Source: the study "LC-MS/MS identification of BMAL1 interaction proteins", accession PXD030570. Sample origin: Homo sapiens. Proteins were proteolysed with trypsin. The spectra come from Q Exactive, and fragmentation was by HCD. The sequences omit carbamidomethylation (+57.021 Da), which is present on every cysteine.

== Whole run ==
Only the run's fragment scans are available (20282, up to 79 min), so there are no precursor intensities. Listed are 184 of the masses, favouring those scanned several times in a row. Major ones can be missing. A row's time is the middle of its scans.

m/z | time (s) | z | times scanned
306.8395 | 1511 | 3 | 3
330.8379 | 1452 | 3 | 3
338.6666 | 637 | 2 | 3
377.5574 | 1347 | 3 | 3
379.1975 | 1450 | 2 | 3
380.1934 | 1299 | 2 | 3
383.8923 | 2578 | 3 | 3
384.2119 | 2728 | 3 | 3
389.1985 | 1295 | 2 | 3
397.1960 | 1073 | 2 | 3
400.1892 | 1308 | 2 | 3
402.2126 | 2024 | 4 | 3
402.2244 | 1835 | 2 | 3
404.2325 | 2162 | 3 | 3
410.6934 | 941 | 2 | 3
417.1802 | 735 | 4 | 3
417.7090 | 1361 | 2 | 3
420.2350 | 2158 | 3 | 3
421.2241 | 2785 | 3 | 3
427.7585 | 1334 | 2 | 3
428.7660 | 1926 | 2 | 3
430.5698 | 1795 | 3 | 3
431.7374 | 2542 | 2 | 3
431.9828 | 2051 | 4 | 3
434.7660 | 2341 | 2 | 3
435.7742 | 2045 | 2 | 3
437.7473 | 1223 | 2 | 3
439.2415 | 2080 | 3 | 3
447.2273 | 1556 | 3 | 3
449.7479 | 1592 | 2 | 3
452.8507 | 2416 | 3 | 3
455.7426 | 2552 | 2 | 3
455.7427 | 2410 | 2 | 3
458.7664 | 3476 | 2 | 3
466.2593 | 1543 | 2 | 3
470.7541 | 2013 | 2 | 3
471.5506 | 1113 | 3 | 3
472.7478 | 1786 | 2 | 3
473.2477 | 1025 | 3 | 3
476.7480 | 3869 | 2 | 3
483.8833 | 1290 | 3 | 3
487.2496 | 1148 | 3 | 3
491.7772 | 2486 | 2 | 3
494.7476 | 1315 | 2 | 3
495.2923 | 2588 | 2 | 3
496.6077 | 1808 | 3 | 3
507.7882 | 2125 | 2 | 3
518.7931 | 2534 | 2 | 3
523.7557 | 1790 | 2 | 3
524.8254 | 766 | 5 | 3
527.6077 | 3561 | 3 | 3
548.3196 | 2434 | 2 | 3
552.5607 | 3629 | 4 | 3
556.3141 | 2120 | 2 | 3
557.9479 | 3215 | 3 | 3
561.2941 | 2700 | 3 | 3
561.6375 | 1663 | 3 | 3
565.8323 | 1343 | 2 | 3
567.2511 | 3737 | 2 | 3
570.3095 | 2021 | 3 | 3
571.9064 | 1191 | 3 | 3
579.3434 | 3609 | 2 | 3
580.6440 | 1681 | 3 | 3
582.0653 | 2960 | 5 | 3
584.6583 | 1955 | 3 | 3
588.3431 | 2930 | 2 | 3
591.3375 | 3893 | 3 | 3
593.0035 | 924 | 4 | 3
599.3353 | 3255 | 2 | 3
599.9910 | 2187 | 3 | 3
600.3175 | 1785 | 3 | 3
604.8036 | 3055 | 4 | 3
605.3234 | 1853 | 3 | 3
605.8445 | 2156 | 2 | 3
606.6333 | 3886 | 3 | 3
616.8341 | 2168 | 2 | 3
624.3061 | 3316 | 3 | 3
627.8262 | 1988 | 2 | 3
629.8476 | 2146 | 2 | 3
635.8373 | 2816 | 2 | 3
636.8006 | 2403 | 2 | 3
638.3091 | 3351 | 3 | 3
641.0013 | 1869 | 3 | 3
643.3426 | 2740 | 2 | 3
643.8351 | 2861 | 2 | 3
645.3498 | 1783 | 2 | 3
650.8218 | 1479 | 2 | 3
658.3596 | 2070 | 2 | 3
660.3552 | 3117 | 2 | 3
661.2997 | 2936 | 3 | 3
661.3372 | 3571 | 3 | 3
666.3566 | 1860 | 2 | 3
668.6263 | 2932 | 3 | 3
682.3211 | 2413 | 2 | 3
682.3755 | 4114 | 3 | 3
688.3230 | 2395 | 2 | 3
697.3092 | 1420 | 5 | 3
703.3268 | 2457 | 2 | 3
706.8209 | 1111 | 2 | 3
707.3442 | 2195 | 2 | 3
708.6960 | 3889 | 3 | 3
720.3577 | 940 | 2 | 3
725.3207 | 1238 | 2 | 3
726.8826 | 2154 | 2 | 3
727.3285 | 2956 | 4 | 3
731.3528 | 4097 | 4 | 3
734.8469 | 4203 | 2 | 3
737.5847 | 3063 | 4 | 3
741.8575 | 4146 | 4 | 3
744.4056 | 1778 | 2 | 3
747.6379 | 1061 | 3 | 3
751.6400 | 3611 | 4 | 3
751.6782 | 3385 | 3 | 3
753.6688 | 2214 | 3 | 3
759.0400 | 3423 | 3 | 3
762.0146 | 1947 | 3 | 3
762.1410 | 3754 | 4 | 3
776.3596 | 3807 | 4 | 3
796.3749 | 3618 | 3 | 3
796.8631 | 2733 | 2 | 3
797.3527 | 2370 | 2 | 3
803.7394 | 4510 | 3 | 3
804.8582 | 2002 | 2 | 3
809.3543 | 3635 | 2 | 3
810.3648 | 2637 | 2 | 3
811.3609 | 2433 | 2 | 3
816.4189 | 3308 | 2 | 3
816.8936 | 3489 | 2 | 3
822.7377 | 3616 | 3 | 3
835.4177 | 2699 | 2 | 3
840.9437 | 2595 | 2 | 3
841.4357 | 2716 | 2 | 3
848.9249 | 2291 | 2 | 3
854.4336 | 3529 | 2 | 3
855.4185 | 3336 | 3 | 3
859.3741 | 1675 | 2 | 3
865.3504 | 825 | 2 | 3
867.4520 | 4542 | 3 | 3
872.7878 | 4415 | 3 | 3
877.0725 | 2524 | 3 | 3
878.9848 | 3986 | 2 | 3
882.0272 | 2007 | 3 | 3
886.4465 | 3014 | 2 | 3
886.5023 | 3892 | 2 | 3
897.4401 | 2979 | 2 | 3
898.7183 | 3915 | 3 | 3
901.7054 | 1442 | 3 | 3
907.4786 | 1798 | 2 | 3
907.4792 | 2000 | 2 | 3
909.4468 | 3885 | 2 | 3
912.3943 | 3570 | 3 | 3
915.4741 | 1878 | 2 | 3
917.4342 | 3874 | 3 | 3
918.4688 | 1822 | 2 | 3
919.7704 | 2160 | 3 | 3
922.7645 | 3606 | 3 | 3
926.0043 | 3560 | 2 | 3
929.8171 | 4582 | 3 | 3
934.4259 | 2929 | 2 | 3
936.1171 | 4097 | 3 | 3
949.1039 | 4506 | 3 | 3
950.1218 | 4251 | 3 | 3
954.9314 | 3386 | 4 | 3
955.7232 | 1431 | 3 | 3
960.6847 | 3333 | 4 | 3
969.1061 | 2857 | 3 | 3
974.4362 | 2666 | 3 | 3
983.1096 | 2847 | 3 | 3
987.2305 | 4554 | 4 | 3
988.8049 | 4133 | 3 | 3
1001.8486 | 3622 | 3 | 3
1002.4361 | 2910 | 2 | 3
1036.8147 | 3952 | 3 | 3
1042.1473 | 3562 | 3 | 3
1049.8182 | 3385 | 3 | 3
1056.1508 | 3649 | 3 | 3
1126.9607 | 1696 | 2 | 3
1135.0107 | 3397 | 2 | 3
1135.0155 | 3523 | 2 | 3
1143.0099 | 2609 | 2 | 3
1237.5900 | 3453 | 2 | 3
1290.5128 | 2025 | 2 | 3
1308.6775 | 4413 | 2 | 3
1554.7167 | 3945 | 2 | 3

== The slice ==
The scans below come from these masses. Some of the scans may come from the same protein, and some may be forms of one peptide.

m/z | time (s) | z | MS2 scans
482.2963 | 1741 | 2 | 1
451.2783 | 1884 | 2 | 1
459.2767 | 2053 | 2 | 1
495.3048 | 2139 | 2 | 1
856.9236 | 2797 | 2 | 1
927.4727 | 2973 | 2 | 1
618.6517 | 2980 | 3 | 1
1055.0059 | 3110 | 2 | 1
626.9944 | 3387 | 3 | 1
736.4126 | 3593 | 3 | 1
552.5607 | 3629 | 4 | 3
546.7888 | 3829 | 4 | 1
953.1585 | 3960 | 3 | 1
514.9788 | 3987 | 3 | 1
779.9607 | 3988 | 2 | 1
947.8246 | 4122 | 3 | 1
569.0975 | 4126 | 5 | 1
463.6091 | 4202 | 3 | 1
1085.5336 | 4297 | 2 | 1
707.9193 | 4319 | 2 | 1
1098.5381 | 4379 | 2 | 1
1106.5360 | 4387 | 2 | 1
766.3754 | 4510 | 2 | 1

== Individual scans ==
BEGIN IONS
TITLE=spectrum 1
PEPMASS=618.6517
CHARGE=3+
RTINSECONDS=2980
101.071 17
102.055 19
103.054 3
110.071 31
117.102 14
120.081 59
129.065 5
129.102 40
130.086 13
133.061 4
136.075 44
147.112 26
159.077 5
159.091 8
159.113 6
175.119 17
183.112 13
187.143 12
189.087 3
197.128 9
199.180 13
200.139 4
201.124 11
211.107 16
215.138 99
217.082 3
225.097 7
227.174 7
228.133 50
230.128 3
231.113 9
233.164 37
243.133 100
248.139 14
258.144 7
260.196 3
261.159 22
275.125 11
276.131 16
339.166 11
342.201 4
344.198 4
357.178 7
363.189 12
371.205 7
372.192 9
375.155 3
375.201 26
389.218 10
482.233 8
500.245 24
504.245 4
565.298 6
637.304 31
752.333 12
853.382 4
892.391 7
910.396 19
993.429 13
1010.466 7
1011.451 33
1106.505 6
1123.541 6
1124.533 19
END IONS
Labelled peaks:
- 147.112: y1
- 363.189: y3
- 500.245: y4
- 637.304: y5
- 752.333: y6
- 853.382: y7
- 910.396: y8
- 1011.451: y9
- 1124.533: y10
- 243.133: b2
- 342.201: b3
- 129.102: y1-H2O
- 130.086: y1-NH3
- 258.144: y2-H2O
- 482.233: y4-H2O
- 892.391: y8-H2O
- 993.429: y9-H2O
- 215.138: a2
- 159.077: internal TG
- 189.087: internal TN[+0.9840]-CO
- 199.180: internal II-CO
- 200.139: internal VQ-CO
- 217.082: internal TN[+0.9840]
- 225.097: internal HS
- 227.174: internal II
- 228.133: internal VQ
- 233.164: internal FI-CO
- 248.139: internal QF-CO
- 261.159: internal FI
- 275.125: internal HH
- 276.131: internal QF
- 339.166: internal EVQ-H2O
- 357.178: internal EVQ
- 375.201: internal VQF
- 389.218: internal QFI
- 504.245: internal EVQF
- 101.071: imm. Q
- 102.055: imm. E
- 110.071: imm. H
- 120.081: imm. F
Leading candidate: LEVQFIITGTN[+0.9840]HHSEK
Probability: 0.99
Not ruled out: none

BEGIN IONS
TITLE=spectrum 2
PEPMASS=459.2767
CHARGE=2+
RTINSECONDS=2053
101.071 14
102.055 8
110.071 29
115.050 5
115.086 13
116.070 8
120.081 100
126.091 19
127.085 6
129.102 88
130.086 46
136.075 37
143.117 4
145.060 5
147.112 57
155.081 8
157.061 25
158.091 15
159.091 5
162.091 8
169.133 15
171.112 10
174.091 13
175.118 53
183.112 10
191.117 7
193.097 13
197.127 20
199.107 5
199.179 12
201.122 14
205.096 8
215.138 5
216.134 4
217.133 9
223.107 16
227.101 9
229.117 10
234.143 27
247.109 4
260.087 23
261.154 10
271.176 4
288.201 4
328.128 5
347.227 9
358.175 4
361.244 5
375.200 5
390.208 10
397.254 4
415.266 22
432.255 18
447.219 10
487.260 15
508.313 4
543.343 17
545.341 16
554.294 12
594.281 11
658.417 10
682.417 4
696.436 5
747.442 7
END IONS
Labelled peaks:
- 147.112: y1
- 234.143: y2
- 347.227: y3
- 543.343: y5
- 747.442: y7
- 171.112: b1
- 375.200: b3
- 129.102: y1-H2O
- 130.086: y1-NH3
- 216.134: y2-H2O
- 215.138: y4-NH3++
- 358.175: b3-NH3
- 554.294: b5-NH3
- 143.117: a1
- 120.081: imm. F
Leading candidate: [+42.0106]-KGFPVLSK
Probability: 0.85
Not ruled out: other (0.15)

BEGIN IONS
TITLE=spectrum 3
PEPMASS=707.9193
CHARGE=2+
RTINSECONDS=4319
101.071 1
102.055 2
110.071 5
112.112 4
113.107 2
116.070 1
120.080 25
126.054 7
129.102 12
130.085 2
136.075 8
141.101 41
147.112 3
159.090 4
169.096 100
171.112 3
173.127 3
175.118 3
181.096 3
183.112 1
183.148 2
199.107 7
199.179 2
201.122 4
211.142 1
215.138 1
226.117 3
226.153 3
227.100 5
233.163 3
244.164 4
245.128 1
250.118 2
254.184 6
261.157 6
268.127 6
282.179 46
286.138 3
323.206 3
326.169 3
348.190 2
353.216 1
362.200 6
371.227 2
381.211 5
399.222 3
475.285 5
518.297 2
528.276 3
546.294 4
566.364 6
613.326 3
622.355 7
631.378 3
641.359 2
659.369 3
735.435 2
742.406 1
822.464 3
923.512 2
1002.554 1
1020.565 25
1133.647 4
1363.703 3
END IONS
Labelled peaks:
- 147.112: y1
- 261.157: y2
- 362.200: y3
- 475.285: y4
- 622.355: y5
- 735.435: y6
- 822.464: y7
- 923.512: y8
- 1020.565: y9
- 1133.647: y10
- 169.096: b2
- 282.179: b3
- 129.102: y1-H2O
- 130.085: y1-NH3
- 1002.554: y9-H2O
- 141.101: a2
- 254.184: a3
- 171.112: internal PT-CO
- 173.127: internal SI-CO
- 181.096: internal PT-H2O
- 183.112: internal SI-H2O
- 183.148: internal LP-CO
- 199.107: internal PT
- 201.122: internal SI
- 211.142: internal LP
- 215.138: internal LT
- 268.127: internal PTS-H2O
- 286.138: internal PTS
- 348.190: internal SIF
- 399.222: internal LPTS
- 659.369: internal PTSIFL
- 120.080: imm. F
Leading candidate: [+26.0157]-AAILPTSIFLTNK
Probability: 0.85
Not ruled out: other (0.15)

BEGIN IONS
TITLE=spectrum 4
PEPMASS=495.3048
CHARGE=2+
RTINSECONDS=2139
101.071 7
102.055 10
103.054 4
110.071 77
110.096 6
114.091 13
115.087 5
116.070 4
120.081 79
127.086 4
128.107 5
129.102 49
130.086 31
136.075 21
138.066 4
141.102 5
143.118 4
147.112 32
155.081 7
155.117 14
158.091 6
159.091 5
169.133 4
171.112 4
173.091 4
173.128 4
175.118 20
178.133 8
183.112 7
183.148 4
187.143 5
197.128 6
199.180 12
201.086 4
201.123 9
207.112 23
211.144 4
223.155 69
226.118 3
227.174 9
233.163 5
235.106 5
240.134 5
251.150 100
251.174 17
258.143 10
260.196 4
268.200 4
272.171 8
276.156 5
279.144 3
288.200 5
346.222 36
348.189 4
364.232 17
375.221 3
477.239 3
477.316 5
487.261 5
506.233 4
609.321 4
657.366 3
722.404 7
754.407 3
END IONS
Labelled peaks:
- 147.112: y1
- 276.156: y2
- 375.221: y3
- 609.321: y5
- 722.404: y6
- 268.200: b2
- 129.102: y1-H2O
- 130.086: y1-NH3
- 258.143: y2-H2O
- 251.174: b2-NH3
- 102.055: imm. E
- 136.075: imm. Y
Leading candidate: [+26.0157]-IKLYAVEK
Probability: 0.85
Not ruled out: other (0.15)

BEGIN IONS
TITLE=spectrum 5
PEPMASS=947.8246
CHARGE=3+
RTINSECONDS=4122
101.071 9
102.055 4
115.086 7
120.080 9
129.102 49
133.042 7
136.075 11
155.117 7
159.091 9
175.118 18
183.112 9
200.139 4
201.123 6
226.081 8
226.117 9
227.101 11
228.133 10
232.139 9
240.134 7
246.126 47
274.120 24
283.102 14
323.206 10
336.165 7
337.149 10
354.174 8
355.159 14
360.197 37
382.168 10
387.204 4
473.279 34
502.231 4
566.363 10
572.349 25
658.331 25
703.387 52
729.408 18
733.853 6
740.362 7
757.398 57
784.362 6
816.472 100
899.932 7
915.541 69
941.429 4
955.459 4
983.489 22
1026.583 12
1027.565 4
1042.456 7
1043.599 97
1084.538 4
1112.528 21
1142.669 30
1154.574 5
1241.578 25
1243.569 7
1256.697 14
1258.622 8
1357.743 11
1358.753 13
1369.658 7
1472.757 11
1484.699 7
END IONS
Labelled peaks:
- 175.118: y1
- 232.139: y2
- 360.197: y4
- 473.279: y5
- 572.349: y6
- 703.387: y7
- 816.472: y8
- 915.541: y9
- 1043.599: y10
- 1142.669: y11
- 1256.697: y12
- 1357.743: y13
- 274.120: b2
- 387.204: b3
- 502.231: b4
- 658.331: b5
- 757.398: b6
- 983.489: b8
- 1112.528: b9
- 1241.578: b10
- 1369.658: b11
- 1484.699: b12
- 899.932: b15++
- 733.853: b12-H2O++
- 784.362: b13-H2O++
- 133.042: a1
- 246.126: a2
- 729.408: a6
- 1084.538: a9
- 200.139: internal VQ-CO
- 227.101: internal PE
- 228.133: internal VQ
- 101.071: imm. Q
- 102.055: imm. E
- 1358.753: y13 13C
Leading candidate: CLLDRVPEEEKDTNVQVLMVLGAGR
Probability: 0.99
Not ruled out: none

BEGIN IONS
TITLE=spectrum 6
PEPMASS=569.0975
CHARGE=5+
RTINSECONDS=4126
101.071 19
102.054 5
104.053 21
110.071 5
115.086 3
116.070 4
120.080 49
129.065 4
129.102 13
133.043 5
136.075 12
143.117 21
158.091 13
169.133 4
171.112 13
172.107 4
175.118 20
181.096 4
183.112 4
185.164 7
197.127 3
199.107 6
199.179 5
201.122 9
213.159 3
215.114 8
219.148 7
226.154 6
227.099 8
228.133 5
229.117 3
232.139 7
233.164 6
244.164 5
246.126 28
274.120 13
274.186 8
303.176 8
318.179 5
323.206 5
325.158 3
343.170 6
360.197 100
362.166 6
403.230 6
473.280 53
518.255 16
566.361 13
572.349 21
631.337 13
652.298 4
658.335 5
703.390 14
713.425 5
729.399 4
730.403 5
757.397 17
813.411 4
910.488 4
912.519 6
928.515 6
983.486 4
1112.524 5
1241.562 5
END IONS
Same neutral mass as scan 5, at another charge and at about the same time. Shared peaks include scan 5's b9, b10, y1, y2, y4, y5, y6 and y7.
Labelled peaks:
- 175.118: y1
- 232.139: y2
- 303.176: y3
- 360.197: y4
- 473.280: y5
- 572.349: y6
- 703.390: y7
- 274.120: b2
- 658.335: b5
- 757.397: b6
- 983.486: b8
- 1112.524: b9
- 1241.562: b10
- 158.091: y1-NH3
- 215.114: y2-NH3
- 343.170: y4-NH3
- 133.043: a1
- 246.126: a2
- 729.399: a6
- 129.065: internal GA
- 169.133: internal VP-CO
- 185.164: internal VL-CO
- 197.127: internal VP
- 199.107: internal PE-CO
- 201.122: internal LD-CO
- 213.159: internal VL
- 227.099: internal PE
- 228.133: internal VQ
- 229.117: internal LD
- 101.071: imm. Q
- 102.054: imm. E
- 104.053: imm. M
Leading candidate: CLLDRVPEEEKDTNVQVLMVLGAGR
Probability: 0.99
Not ruled out: none
Likely interfering peptide: AVFVDLEPTVIDEVR (3+, m/z 567.97): b2 171.112, y2 274.186, b3 318.179, y3 403.230, y4 518.255, y5 631.337, y6 730.403

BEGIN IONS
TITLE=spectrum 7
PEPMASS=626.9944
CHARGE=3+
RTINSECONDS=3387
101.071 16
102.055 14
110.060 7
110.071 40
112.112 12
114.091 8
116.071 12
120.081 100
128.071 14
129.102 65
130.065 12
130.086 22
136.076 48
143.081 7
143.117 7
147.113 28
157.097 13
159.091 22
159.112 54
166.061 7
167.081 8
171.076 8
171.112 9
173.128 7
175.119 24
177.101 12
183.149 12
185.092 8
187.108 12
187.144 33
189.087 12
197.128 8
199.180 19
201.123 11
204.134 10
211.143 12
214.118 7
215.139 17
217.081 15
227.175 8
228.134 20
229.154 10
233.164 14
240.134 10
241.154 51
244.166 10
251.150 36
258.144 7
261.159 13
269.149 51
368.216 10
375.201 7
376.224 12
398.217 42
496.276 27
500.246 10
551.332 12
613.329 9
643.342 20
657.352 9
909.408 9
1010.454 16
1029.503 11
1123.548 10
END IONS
Labelled peaks:
- 147.113: y1
- 500.246: y4
- 909.408: y8
- 1010.454: y9
- 1123.548: y10
- 269.149: b2
- 368.216: b3
- 496.276: b4
- 643.342: b5
- 129.102: y1-H2O
- 130.086: y1-NH3
- 258.144: y2-H2O
- 112.112: a1
- 241.154: a2
- 375.201: internal VQF
- 101.071: imm. Q
- 102.055: imm. E
- 110.071: imm. H
- 120.081: imm. F
Leading candidate: [+26.0157]-LEVQFIITGTNHHSEK
Probability: 0.90
Not ruled out: none

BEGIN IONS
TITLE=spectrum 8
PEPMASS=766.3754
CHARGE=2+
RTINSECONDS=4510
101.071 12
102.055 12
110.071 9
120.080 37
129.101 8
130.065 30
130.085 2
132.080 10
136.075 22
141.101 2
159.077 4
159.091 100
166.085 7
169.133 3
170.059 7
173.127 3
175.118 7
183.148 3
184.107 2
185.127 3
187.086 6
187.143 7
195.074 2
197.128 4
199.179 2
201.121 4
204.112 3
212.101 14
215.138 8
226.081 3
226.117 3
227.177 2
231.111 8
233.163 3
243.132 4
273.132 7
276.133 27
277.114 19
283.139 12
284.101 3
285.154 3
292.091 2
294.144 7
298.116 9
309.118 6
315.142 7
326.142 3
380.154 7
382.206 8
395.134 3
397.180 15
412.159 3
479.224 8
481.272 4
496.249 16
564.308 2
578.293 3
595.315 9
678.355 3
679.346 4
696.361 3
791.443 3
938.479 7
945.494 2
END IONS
Labelled peaks:
- 166.085: y1
- 294.144: y2
- 212.101: b2
- 326.142: b3
- 397.180: b4
- 496.249: b5
- 595.315: b6
- 696.361: b7
- 938.479: b9
- 276.133: y2-H2O
- 277.114: y2-NH3
- 195.074: b2-NH3
- 309.118: b3-NH3
- 380.154: b4-NH3
- 479.224: b5-NH3
- 578.293: b6-NH3
- 678.355: b7-H2O
- 679.346: b7-NH3
- 791.443: b8-H2O
- 184.107: a2
- 173.127: internal VT-CO
- 187.143: internal TL-CO
- 197.128: internal TL-H2O
- 201.121: internal VT
- 215.138: internal TL
- 243.132: internal LE
- 283.139: internal PNA
- 285.154: internal NAV
- 315.142: internal WQ
- 382.206: internal PNAV
- 481.272: internal PNAVV
- 101.071: imm. Q
- 102.055: imm. E
- 120.080: imm. F
- 159.091: imm. W
Leading candidate: NPNAVVTLENWQF
Probability: 0.90
Not ruled out: none

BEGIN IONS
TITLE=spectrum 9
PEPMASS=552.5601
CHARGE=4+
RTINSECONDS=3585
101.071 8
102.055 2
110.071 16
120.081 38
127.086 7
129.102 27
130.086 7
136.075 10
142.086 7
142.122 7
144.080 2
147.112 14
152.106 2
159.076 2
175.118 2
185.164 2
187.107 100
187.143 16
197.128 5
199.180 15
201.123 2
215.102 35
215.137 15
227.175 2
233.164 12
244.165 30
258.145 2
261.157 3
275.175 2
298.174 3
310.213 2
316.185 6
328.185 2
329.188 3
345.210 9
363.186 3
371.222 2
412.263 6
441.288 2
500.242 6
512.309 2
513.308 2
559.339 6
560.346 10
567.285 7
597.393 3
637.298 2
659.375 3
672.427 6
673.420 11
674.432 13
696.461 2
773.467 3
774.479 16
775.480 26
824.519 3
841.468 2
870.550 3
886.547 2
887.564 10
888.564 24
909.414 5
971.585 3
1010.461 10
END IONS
Relative to scan 7, the neutral mass is about 328.25 Da heavier. Recurring here: scan 7's y1, y4, y8 and y9. Moved by the same mass: that scan's b2 to 597.393 (b5 here), b3 to 696.461 (b6 here), b4 to 824.519 (b7 here), b5 to 971.585 (b8 here).
Labelled peaks:
- 147.112: y1
- 363.186: y3
- 500.242: y4
- 637.298: y5
- 909.414: y8
- 1010.461: y9
- 227.175: b2
- 597.393: b5
- 696.461: b6
- 824.519: b7
- 971.585: b8
- 129.102: y1-H2O
- 130.086: y1-NH3
- 258.145: y2-H2O
- 199.180: a2
- 101.071: imm. Q
- 102.055: imm. E
- 110.071: imm. H
- 120.081: imm. F
Leading candidate: LLKLEVQFIITGTNHHSEK
Probability: 0.99
Not ruled out: none

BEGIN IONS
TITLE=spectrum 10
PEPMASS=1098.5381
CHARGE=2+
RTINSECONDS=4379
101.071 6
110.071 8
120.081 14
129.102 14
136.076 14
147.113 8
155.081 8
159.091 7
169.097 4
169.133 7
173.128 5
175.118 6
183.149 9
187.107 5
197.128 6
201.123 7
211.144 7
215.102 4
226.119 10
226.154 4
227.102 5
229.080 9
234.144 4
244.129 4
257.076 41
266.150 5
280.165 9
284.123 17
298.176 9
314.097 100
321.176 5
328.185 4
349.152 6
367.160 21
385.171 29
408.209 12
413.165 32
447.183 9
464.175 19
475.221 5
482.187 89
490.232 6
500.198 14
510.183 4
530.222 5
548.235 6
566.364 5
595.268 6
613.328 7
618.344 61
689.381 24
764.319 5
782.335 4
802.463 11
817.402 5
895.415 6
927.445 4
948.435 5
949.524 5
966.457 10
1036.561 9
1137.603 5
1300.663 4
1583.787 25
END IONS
Labelled peaks:
- 147.113: y1
- 234.144: y2
- 321.176: y3
- 408.209: y4
- 618.344: y6
- 689.381: y7
- 802.463: y8
- 949.524: y9
- 1036.561: y10
- 1137.603: y11
- 1300.663: y12
- 1583.787: y15
- 257.076: b2
- 314.097: b3
- 413.165: b4
- 500.198: b5
- 129.102: y1-H2O
- 482.187: b5-H2O
- 595.268: b6-H2O
- 229.080: a2
- 385.171: a4
- 155.081: internal PG
- 169.097: internal AP
- 173.128: internal SI-CO
- 183.149: internal IP-CO
- 187.107: internal VS
- 201.123: internal SI
- 211.144: internal IP
- 226.119: internal GVS-H2O
- 244.129: internal GVS
- 280.165: internal SIP-H2O
- 284.123: internal PGE
- 298.176: internal SIP
- 447.183: internal PGEY
- 548.235: internal PGEYT
- 120.081: imm. F
- 136.076: imm. Y
Leading candidate: [+26.0157]-DDGVSIPGEYTSFLAPISSSK
Probability: 0.90
Not ruled out: none

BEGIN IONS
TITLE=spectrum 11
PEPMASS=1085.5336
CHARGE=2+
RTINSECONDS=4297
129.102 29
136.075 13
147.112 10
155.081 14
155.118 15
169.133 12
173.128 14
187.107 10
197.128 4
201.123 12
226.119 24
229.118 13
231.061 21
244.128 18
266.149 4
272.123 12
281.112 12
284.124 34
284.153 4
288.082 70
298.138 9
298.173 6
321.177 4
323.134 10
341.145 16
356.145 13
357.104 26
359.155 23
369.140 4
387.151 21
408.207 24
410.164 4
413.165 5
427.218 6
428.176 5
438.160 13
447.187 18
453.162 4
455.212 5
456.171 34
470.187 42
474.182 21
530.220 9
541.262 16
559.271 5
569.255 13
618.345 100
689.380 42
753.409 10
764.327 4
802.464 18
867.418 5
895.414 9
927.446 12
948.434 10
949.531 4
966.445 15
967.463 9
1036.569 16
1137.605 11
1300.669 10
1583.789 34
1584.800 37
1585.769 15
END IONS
Against scan 10, the neutral mass is about 26.01 Da lighter. Recurring here: scan 10's y6, y7, y8, y9, y10, y11, y12 and y15. Moved by the same mass: scan 10's b2 to 231.061, b3 to 288.082, b4 to 387.151, b5 to 474.182.
Labelled peaks:
- 147.112: y1
- 321.177: y3
- 408.207: y4
- 618.345: y6
- 689.380: y7
- 802.464: y8
- 949.531: y9
- 1036.569: y10
- 1137.605: y11
- 1300.669: y12
- 1583.789: y15
- 231.061: b2
- 288.082: b3
- 387.151: b4
- 474.182: b5
- 129.102: y1-H2O
- 369.140: b4-H2O
- 456.171: b5-H2O
- 569.255: b6-H2O
- 359.155: a4
- 155.081: internal PG
- 173.128: internal SI-CO
- 187.107: internal VS
- 201.123: internal SI
- 226.119: internal GVS-H2O
- 244.128: internal GVS
- 272.123: internal DGV
- 284.124: internal PGE
- 298.173: internal SIP
- 447.187: internal PGEY
- 136.075: imm. Y
- 1584.800: y15 13C
Leading candidate: DDGVSIPGEYTSFLAPISSSK
Probability: 0.99
Not ruled out: none

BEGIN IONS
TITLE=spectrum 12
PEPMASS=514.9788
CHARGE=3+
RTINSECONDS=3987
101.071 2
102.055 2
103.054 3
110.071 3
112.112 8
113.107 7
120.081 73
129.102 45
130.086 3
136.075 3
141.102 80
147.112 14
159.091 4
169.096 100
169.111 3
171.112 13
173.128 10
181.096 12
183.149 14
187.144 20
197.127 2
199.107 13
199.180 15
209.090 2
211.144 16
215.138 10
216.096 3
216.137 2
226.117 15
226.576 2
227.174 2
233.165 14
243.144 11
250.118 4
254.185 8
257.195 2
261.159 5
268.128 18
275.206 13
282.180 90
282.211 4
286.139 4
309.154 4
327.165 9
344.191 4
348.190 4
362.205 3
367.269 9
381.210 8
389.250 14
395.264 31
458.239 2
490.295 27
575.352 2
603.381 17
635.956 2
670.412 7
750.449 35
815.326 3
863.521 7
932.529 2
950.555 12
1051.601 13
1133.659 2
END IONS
Compared with scan 3, the neutral mass is about 128.09 Da heavier. Recurring here: scan 3's b2, b3 and y1. Moved by the same mass: that scan's y2 to 389.250 (y3 here), y3 to 490.295 (y4 here), y4 to 603.381 (y5 here), y5 to 750.449 (y6 here), y6 to 863.521 (y7 here).
Labelled peaks:
- 147.112: y1
- 275.206: y2
- 389.250: y3
- 490.295: y4
- 603.381: y5
- 750.449: y6
- 863.521: y7
- 950.555: y8
- 1051.601: y9
- 169.096: b2
- 282.180: b3
- 395.264: b4
- 129.102: y1-H2O
- 130.086: y1-NH3
- 257.195: y2-H2O
- 575.352: b6-H2O
- 141.102: a2
- 254.185: a3
- 367.269: a4
- 171.112: internal PT-CO
- 181.096: internal PT-H2O
- 183.149: internal LP-CO
- 187.144: internal LT-CO
- 197.127: internal LT-H2O
- 199.107: internal PT
- 199.180: internal IL-CO
- 211.144: internal LP
- 215.138: internal LT
- 216.096: internal TN
- 227.174: internal IL
- 233.165: internal IF-CO
- 243.144: internal NK
- 261.159: internal IF
- 268.128: internal PTS-H2O
- 286.139: internal PTS
- 344.191: internal TNK
- 348.190: internal SIF
- 362.205: internal FLT
- 120.081: imm. F
Leading candidate: [+26.0157]-AAILPTSIFLTNKK
Probability: 0.85
Not ruled out: other (0.15)

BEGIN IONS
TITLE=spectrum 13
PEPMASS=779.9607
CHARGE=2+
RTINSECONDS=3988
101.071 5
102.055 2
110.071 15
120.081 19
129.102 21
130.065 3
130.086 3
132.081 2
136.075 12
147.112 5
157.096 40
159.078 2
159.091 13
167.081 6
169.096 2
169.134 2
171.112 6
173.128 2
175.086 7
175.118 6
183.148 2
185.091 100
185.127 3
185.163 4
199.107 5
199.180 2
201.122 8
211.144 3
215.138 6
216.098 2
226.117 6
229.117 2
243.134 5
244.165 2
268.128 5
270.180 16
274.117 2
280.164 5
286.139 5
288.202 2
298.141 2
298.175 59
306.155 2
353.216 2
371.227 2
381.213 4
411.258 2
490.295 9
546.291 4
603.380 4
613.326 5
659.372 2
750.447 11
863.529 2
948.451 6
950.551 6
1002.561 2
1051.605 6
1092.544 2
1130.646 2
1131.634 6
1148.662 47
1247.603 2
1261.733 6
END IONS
Compared with scan 12, this peptide measures about 15.99 Da heavier. Recurring here: scan 12's y1, y4, y5, y6, y7 and y9. Shifted by that mass: that scan's b2 to 185.091, b3 to 298.175, b4 to 411.258.
Labelled peaks:
- 147.112: y1
- 490.295: y4
- 603.380: y5
- 750.447: y6
- 863.529: y7
- 1051.605: y9
- 1148.662: y10
- 185.091: b2
- 298.175: b3
- 411.258: b4
- 129.102: y1-H2O
- 130.086: y1-NH3
- 1130.646: y10-H2O
- 1131.634: y10-NH3
- 167.081: b2-H2O
- 280.164: b3-H2O
- 157.096: a2
- 270.180: a3
- 171.112: internal PT-CO
- 173.128: internal SI-CO
- 183.148: internal LP-CO
- 185.127: internal AI
- 199.107: internal PT
- 201.122: internal SI
- 211.144: internal LP
- 215.138: internal LT
- 216.098: internal TN
- 268.128: internal PTS-H2O
- 286.139: internal PTS
- 546.291: internal PTSIF
- 659.372: internal PTSIFL
- 120.081: imm. F
Leading candidate: [+42.0106]-AAILPTSIFLTNKK
Probability: 0.75
Not ruled out: other (0.25)

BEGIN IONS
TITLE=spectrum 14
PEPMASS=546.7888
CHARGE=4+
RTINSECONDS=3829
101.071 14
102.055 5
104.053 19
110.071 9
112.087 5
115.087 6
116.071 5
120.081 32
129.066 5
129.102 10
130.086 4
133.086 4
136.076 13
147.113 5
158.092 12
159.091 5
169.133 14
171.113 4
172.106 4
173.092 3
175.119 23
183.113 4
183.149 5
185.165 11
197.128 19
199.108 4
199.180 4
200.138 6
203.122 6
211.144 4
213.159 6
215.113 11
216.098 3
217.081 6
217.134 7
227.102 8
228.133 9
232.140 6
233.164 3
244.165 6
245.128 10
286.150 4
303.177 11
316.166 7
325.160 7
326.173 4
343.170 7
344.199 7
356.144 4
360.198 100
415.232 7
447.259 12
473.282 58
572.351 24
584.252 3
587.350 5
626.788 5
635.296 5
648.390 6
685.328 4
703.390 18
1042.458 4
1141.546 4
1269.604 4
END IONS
Relative to scan 6, this peptide measures about 657.33 Da lighter. The peaks in common include scan 6's y1, y2, y3, y4, y5, y6 and y7. Shifted by that mass: scan 6's b10 to 584.252 (b5 here).
Labelled peaks:
- 175.119: y1
- 232.140: y2
- 303.177: y3
- 360.198: y4
- 473.282: y5
- 572.351: y6
- 703.390: y7
- 197.128: b2
- 326.173: b3
- 584.252: b5
- 1042.458: b9
- 1141.546: b10
- 1269.604: b11
- 635.296: b11++
- 158.092: y1-NH3
- 215.113: y2-NH3
- 286.150: y3-NH3
- 343.170: y4-NH3
- 626.788: b11-NH3++
- 169.133: a2
- 129.066: internal GA
- 171.113: internal LG
- 185.165: internal VL-CO
- 199.108: internal PE-CO
- 200.138: internal VQ-CO
- 213.159: internal VL
- 216.098: internal TN
- 217.081: internal DT
- 227.102: internal PE
- 228.133: internal VQ
- 344.199: internal VLM
- 356.144: internal PEE
- 101.071: imm. Q
- 102.055: imm. E
- 104.053: imm. M
- 112.087: imm. R-NH3
Leading candidate: VPEEEKDTNVQVLMVLGAGR
Probability: 0.99
Not ruled out: none

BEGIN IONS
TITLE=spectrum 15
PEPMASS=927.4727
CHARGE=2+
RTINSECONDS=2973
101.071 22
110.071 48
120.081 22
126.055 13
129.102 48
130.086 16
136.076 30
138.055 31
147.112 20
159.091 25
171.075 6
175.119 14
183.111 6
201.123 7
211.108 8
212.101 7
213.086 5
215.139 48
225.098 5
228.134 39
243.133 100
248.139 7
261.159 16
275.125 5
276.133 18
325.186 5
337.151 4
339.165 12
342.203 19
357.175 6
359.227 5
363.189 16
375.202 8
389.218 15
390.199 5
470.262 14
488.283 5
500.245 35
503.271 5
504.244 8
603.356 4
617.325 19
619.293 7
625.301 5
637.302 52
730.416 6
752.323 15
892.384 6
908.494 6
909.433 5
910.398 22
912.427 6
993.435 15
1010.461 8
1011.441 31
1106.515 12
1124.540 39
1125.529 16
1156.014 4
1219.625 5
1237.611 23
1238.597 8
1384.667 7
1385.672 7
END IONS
Same neutral mass as scan 1, at another charge and at about the same time. Shared peaks include that scan's y1, y3, y4, y5, y6, y8, y9 and y10.
Labelled peaks:
- 147.112: y1
- 363.189: y3
- 500.245: y4
- 637.302: y5
- 752.323: y6
- 910.398: y8
- 1011.441: y9
- 1124.540: y10
- 1237.611: y11
- 1384.667: y12
- 243.133: b2
- 342.203: b3
- 470.262: b4
- 617.325: b5
- 730.416: b6
- 129.102: y1-H2O
- 130.086: y1-NH3
- 619.293: y5-H2O
- 892.384: y8-H2O
- 993.435: y9-H2O
- 1106.515: y10-H2O
- 1219.625: y11-H2O
- 215.139: a2
- 225.098: internal HS
- 228.134: internal VQ
- 248.139: internal QF-CO
- 261.159: internal FI
- 275.125: internal HH
- 276.133: internal QF
- 339.165: internal EVQ-H2O
- 357.175: internal EVQ
- 375.202: internal VQF
- 389.218: internal QFI
- 488.283: internal VQFI
- 504.244: internal EVQF
- 101.071: imm. Q
- 110.071: imm. H
- 120.081: imm. F
- 1385.672: y12 13C
Leading candidate: LEVQFIITGTN[+0.9840]HHSEK
Probability: 0.99
Not ruled out: none

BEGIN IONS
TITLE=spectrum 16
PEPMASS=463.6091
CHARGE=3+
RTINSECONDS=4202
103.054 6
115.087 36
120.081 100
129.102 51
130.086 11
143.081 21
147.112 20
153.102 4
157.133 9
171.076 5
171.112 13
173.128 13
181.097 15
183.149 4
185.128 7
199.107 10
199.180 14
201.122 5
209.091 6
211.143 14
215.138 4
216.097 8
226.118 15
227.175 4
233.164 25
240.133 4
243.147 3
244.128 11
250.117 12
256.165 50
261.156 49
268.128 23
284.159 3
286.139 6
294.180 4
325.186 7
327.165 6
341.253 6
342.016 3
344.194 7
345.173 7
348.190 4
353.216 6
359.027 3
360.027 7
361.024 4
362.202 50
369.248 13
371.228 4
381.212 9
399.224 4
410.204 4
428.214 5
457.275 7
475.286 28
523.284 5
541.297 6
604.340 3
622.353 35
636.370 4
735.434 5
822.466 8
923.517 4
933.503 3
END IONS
Relative to scan 3, this peptide measures about 26.02 Da lighter. Shared peaks include that scan's y1, y2, y3, y4, y5, y6, y7 and y8. Shifted by that mass: scan 3's b2 to 143.081, b3 to 256.165.
Labelled peaks:
- 147.112: y1
- 261.156: y2
- 362.202: y3
- 475.286: y4
- 622.353: y5
- 735.434: y6
- 822.466: y7
- 923.517: y8
- 143.081: b2
- 256.165: b3
- 369.248: b4
- 129.102: y1-H2O
- 130.086: y1-NH3
- 244.128: y2-NH3
- 344.194: y3-H2O
- 345.173: y3-NH3
- 457.275: y4-H2O
- 604.340: y5-H2O
- 636.370: b7-H2O
- 115.087: a2
- 341.253: a4
- 157.133: internal AI-CO
- 171.112: internal PT-CO
- 173.128: internal SI-CO
- 181.097: internal PT-H2O
- 183.149: internal LP-CO
- 185.128: internal AI
- 199.107: internal PT
- 199.180: internal IL-CO
- 201.122: internal SI
- 211.143: internal LP
- 215.138: internal LT
- 216.097: internal TN
- 227.175: internal IL
- 268.128: internal PTS-H2O
- 286.139: internal PTS
- 348.190: internal SIF
- 399.224: internal LPTS
- 120.081: imm. F
Leading candidate: AAILPTSIFLTNK
Probability: 0.99
Not ruled out: none

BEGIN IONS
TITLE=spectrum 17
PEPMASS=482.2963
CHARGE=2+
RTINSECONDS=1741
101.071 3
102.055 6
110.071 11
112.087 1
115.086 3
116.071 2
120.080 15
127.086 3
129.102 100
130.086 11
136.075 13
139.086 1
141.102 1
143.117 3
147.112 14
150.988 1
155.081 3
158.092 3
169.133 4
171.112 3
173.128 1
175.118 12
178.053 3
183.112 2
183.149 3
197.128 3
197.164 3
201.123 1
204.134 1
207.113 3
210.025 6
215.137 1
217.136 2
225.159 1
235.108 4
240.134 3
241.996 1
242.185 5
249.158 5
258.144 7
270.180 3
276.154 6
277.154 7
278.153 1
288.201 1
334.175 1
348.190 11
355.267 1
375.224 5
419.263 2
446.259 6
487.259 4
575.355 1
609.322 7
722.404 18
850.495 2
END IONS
Relative to scan 4, the neutral mass is about 26.02 Da lighter. Recurring here: scan 4's y1, y2, y3, y5 and y6. Shifted by that mass: that scan's b2 to 242.185.
Labelled peaks:
- 147.112: y1
- 276.154: y2
- 375.224: y3
- 446.259: y4
- 609.322: y5
- 722.404: y6
- 850.495: y7
- 242.185: b2
- 355.267: b3
- 129.102: y1-H2O
- 130.086: y1-NH3
- 258.144: y2-H2O
- 225.159: b2-NH3
- 334.175: internal YAV
- 348.190: internal LYA
- 102.055: imm. E
- 136.075: imm. Y
Leading candidate: IKLYAVEK
Probability: 0.99
Not ruled out: none

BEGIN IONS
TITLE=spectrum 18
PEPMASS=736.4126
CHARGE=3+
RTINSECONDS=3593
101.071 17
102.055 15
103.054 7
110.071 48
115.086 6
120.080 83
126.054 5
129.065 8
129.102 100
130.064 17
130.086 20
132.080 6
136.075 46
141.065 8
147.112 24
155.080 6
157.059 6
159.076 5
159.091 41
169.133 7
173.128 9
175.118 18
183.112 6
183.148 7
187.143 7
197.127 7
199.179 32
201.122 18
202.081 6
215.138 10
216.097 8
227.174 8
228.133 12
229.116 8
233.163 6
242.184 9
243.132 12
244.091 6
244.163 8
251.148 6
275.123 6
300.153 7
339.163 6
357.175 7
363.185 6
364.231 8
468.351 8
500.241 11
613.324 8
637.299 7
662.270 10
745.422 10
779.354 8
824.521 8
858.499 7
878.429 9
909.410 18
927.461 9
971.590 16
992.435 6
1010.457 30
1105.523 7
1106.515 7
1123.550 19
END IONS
Same neutral mass as scan 9, at another charge and at about the same time. Recurring here: that scan's b7, b8, y1, y3, y4, y5, y8 and y9.
Labelled peaks:
- 147.112: y1
- 363.185: y3
- 500.241: y4
- 637.299: y5
- 909.410: y8
- 1010.457: y9
- 1123.550: y10
- 227.174: b2
- 468.351: b4
- 824.521: b7
- 971.590: b8
- 129.102: y1-H2O
- 130.086: y1-NH3
- 1105.523: y10-H2O
- 1106.515: y10-NH3
- 169.133: b3-H2O++
- 199.179: a2
- 339.163: internal EVQ-H2O
- 357.175: internal EVQ
- 101.071: imm. Q
- 102.055: imm. E
- 110.071: imm. H
- 120.080: imm. F
Leading candidate: LLKLEVQFIITGTNHHSEK
Probability: 0.99
Not ruled out: none

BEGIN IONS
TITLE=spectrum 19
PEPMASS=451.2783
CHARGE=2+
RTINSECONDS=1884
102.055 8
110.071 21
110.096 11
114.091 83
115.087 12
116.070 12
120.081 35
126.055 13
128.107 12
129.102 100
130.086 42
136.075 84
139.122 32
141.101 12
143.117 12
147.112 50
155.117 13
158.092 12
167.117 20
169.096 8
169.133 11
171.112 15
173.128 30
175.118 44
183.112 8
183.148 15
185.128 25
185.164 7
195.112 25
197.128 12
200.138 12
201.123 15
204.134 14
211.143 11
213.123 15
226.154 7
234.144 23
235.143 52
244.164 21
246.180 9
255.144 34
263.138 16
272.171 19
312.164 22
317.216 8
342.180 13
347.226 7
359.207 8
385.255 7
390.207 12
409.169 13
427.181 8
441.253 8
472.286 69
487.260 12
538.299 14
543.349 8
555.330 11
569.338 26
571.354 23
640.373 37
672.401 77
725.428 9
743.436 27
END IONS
Relative to scan 2, this peptide measures about 16.00 Da lighter. The peaks in common include scan 2's y1, y2, y3 and y5. Moved by the same mass: that scan's b1 to 155.117, b3 to 359.207.
Labelled peaks:
- 147.112: y1
- 234.144: y2
- 347.226: y3
- 543.349: y5
- 155.117: b1
- 359.207: b3
- 555.330: b5
- 129.102: y1-H2O
- 130.086: y1-NH3
- 672.401: y6-H2O
- 195.112: b2-NH3
- 342.180: b3-NH3
- 538.299: b5-NH3
- 120.081: imm. F
Leading candidate: [+26.0157]-KGFPVLSK
Probability: 0.85
Not ruled out: other (0.15)

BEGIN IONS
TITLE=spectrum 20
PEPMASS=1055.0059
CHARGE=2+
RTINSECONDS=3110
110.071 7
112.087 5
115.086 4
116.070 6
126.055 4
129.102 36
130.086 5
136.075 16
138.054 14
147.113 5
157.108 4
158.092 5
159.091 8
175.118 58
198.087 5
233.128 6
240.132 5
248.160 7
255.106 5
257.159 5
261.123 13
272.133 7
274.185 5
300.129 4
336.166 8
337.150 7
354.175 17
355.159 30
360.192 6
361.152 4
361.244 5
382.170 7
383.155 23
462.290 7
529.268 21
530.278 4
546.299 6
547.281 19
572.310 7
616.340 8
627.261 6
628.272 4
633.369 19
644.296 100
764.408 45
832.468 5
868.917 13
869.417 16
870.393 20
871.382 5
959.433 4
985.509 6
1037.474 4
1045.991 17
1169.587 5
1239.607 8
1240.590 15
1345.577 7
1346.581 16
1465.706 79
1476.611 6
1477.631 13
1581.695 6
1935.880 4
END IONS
Labelled peaks:
- 175.118: y1
- 274.185: y2
- 633.369: y5
- 764.408: y6
- 1239.607: y10
- 1465.706: y12
- 868.917: y14++
- 529.268: b4
- 644.296: b5
- 870.393: b7
- 1345.577: b11
- 157.108: y1-H2O
- 158.092: y1-NH3
- 257.159: y2-NH3
- 616.340: y5-NH3
- 240.132: b2-H2O
- 355.159: b3-H2O
- 627.261: b5-NH3
- 959.433: b16-NH3++
- 1045.991: p-H2O++
- 233.128: internal PY-CO
- 261.123: internal PY
- 272.133: internal DR
- 360.192: internal PYV
- 112.087: imm. R-NH3
- 136.075: imm. Y
- 869.417: y14++ 13C
Leading candidate: EKDRDPEAQFEMPYVVR
Probability: 0.99
Not ruled out: none

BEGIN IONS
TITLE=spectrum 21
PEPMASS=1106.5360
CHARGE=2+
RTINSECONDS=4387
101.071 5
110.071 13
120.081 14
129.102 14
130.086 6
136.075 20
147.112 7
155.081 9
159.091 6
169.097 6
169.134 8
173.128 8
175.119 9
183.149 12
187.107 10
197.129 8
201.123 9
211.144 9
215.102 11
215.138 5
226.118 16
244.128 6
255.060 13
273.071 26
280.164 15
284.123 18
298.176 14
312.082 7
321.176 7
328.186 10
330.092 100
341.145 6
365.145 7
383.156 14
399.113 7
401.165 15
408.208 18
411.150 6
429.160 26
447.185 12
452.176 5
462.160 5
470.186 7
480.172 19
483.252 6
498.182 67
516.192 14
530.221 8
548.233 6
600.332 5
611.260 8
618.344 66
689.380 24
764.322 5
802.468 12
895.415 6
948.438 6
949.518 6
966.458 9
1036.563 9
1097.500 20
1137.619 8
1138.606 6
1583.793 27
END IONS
Relative to scan 11, this peptide measures about 42.00 Da heavier. The peaks in common include that scan's y3, y4, y6, y7, y8, y10, y11 and y15. Moved by the same mass: that scan's b2 to 273.071, b3 to 330.092, b4 to 429.160, b5 to 516.192.
Labelled peaks:
- 147.112: y1
- 321.176: y3
- 408.208: y4
- 618.344: y6
- 689.380: y7
- 802.468: y8
- 1036.563: y10
- 1137.619: y11
- 1583.793: y15
- 273.071: b2
- 330.092: b3
- 429.160: b4
- 516.192: b5
- 129.102: y1-H2O
- 130.086: y1-NH3
- 600.332: y6-H2O
- 255.060: b2-H2O
- 312.082: b3-H2O
- 411.150: b4-H2O
- 498.182: b5-H2O
- 611.260: b6-H2O
- 401.165: a4
- 155.081: internal PG
- 169.097: internal AP
- 173.128: internal SI-CO
- 183.149: internal IP-CO
- 187.107: internal VS
- 201.123: internal SI
- 211.144: internal IP
- 226.118: internal GVS-H2O
- 244.128: internal GVS
- 280.164: internal SIP-H2O
- 284.123: internal PGE
- 298.176: internal SIP
- 447.185: internal PGEY
- 548.233: internal PGEYT
- 120.081: imm. F
- 136.075: imm. Y
Leading candidate: [+42.0106]-DDGVSIPGEYTSFLAPISSSK
Probability: 0.85
Not ruled out: other (0.15)

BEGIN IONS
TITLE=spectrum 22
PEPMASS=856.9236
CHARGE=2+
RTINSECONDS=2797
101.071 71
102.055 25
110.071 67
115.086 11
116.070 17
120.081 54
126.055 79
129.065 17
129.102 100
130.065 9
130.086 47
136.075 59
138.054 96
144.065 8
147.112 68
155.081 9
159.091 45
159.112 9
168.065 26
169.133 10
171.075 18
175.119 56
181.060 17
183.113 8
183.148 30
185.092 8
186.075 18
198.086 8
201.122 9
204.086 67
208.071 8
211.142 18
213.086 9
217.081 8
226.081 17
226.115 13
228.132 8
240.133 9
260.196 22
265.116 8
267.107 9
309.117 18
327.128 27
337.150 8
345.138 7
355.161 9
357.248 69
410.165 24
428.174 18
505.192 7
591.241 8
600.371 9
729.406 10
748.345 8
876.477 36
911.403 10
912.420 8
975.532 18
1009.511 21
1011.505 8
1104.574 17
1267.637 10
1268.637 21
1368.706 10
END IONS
Labelled peaks:
- 147.112: y1
- 260.196: y2
- 357.248: y3
- 600.371: y5
- 729.406: y6
- 876.477: y7
- 975.532: y8
- 1104.574: y9
- 1267.637: y10
- 1368.706: y11
- 217.081: b2
- 345.138: b3
- 129.102: y1-H2O
- 130.086: y1-NH3
- 327.128: b3-H2O
- 428.174: b4-H2O
- 591.241: b5-H2O
- 102.055: a1
- 101.071: imm. Q
- 120.081: imm. F
- 136.075: imm. Y
Leading candidate: ESQTYEVFEKDPIK
Probability: 0.99
Not ruled out: none

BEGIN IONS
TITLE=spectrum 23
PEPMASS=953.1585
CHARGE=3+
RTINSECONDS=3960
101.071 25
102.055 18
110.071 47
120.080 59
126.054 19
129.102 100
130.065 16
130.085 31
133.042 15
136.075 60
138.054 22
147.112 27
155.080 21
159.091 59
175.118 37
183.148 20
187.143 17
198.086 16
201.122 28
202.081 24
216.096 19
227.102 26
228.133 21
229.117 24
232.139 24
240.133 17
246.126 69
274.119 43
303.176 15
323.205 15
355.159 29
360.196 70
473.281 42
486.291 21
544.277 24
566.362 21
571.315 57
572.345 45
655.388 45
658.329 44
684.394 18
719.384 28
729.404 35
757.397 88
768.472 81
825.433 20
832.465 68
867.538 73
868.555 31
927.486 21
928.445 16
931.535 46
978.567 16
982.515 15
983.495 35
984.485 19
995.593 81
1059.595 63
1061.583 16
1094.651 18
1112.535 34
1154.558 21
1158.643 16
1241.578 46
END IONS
Relative to scan 5, this peptide measures about 16.00 Da heavier. Shared peaks include scan 5's b8, b9, b10, y1, y2, y4, y5 and y6. Moved by the same mass: that scan's y7 to 719.384, y8 to 832.465, y9 to 931.535, y10 to 1059.595.
Labelled peaks:
- 175.118: y1
- 232.139: y2
- 303.176: y3
- 360.196: y4
- 473.281: y5
- 572.345: y6
- 719.384: y7
- 832.465: y8
- 931.535: y9
- 1059.595: y10
- 274.119: b2
- 658.329: b5
- 757.397: b6
- 983.495: b8
- 1112.535: b9
- 1241.578: b10
- 655.388: y7-CH4SO
- 768.472: y8-CH4SO
- 867.538: y9-CH4SO
- 995.593: y10-CH4SO
- 571.315: y11-NH3++
- 133.042: a1
- 246.126: a2
- 729.404: a6
- 101.071: imm. Q
- 102.055: imm. E
Leading candidate: CLLDRVPEEEKDTNVQVLM[+15.9949]VLGAGR
Probability: 0.99
Not ruled out: none

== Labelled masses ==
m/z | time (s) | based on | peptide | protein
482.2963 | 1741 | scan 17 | IKLYAVEK | PRMT5
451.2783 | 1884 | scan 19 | [+26.0157]-KGFPVLSK | PRMT5
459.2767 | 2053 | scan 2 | [+42.0106]-KGFPVLSK | PRMT5
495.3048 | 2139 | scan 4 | [+26.0157]-IKLYAVEK | PRMT5
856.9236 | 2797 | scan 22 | ESQTYEVFEKDPIK | PRMT5
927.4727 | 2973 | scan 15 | LEVQFIITGTN[+0.9840]HHSEK | PRMT5
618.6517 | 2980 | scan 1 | LEVQFIITGTN[+0.9840]HHSEK | PRMT5
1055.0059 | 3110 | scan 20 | EKDRDPEAQFEMPYVVR | PRMT5
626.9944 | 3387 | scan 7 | [+26.0157]-LEVQFIITGTNHHSEK | PRMT5
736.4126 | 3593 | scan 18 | LLKLEVQFIITGTNHHSEK | PRMT5
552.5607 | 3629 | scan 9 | LLKLEVQFIITGTNHHSEK | PRMT5
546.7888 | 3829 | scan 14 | VPEEEKDTNVQVLMVLGAGR | PRMT5
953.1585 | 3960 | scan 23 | CLLDRVPEEEKDTNVQVLM[+15.9949]VLGAGR | PRMT5
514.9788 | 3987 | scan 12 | [+26.0157]-AAILPTSIFLTNKK | PRMT5
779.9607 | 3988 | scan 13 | [+42.0106]-AAILPTSIFLTNKK (uncertain) | PRMT5, if the peptide is right
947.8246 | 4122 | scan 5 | CLLDRVPEEEKDTNVQVLMVLGAGR | PRMT5
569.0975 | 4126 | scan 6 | CLLDRVPEEEKDTNVQVLMVLGAGR | PRMT5
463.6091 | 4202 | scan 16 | AAILPTSIFLTNK | PRMT5
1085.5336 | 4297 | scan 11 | DDGVSIPGEYTSFLAPISSSK | PRMT5
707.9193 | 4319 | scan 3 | [+26.0157]-AAILPTSIFLTNK | PRMT5
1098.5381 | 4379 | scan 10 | [+26.0157]-DDGVSIPGEYTSFLAPISSSK | PRMT5
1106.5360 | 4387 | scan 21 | [+42.0106]-DDGVSIPGEYTSFLAPISSSK | PRMT5
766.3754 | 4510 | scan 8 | NPNAVVTLENWQF | PRMT5

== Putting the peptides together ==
- Scans 1, 2, 3, 4, 5, 6, 7, 8, 9, 10, 11, 12, 14, 15, 16, 17, 18, 19, 20, 21, 22 and 23: 12 peptides of Protein arginine N-methyltransferase 5 (PRMT5, O14744). These scans cover residues 228-248, 257-275, 320-333, 344-368, 386-406, 459-479 and 489-505 of its 637 residues. Scan 13 may belong here too.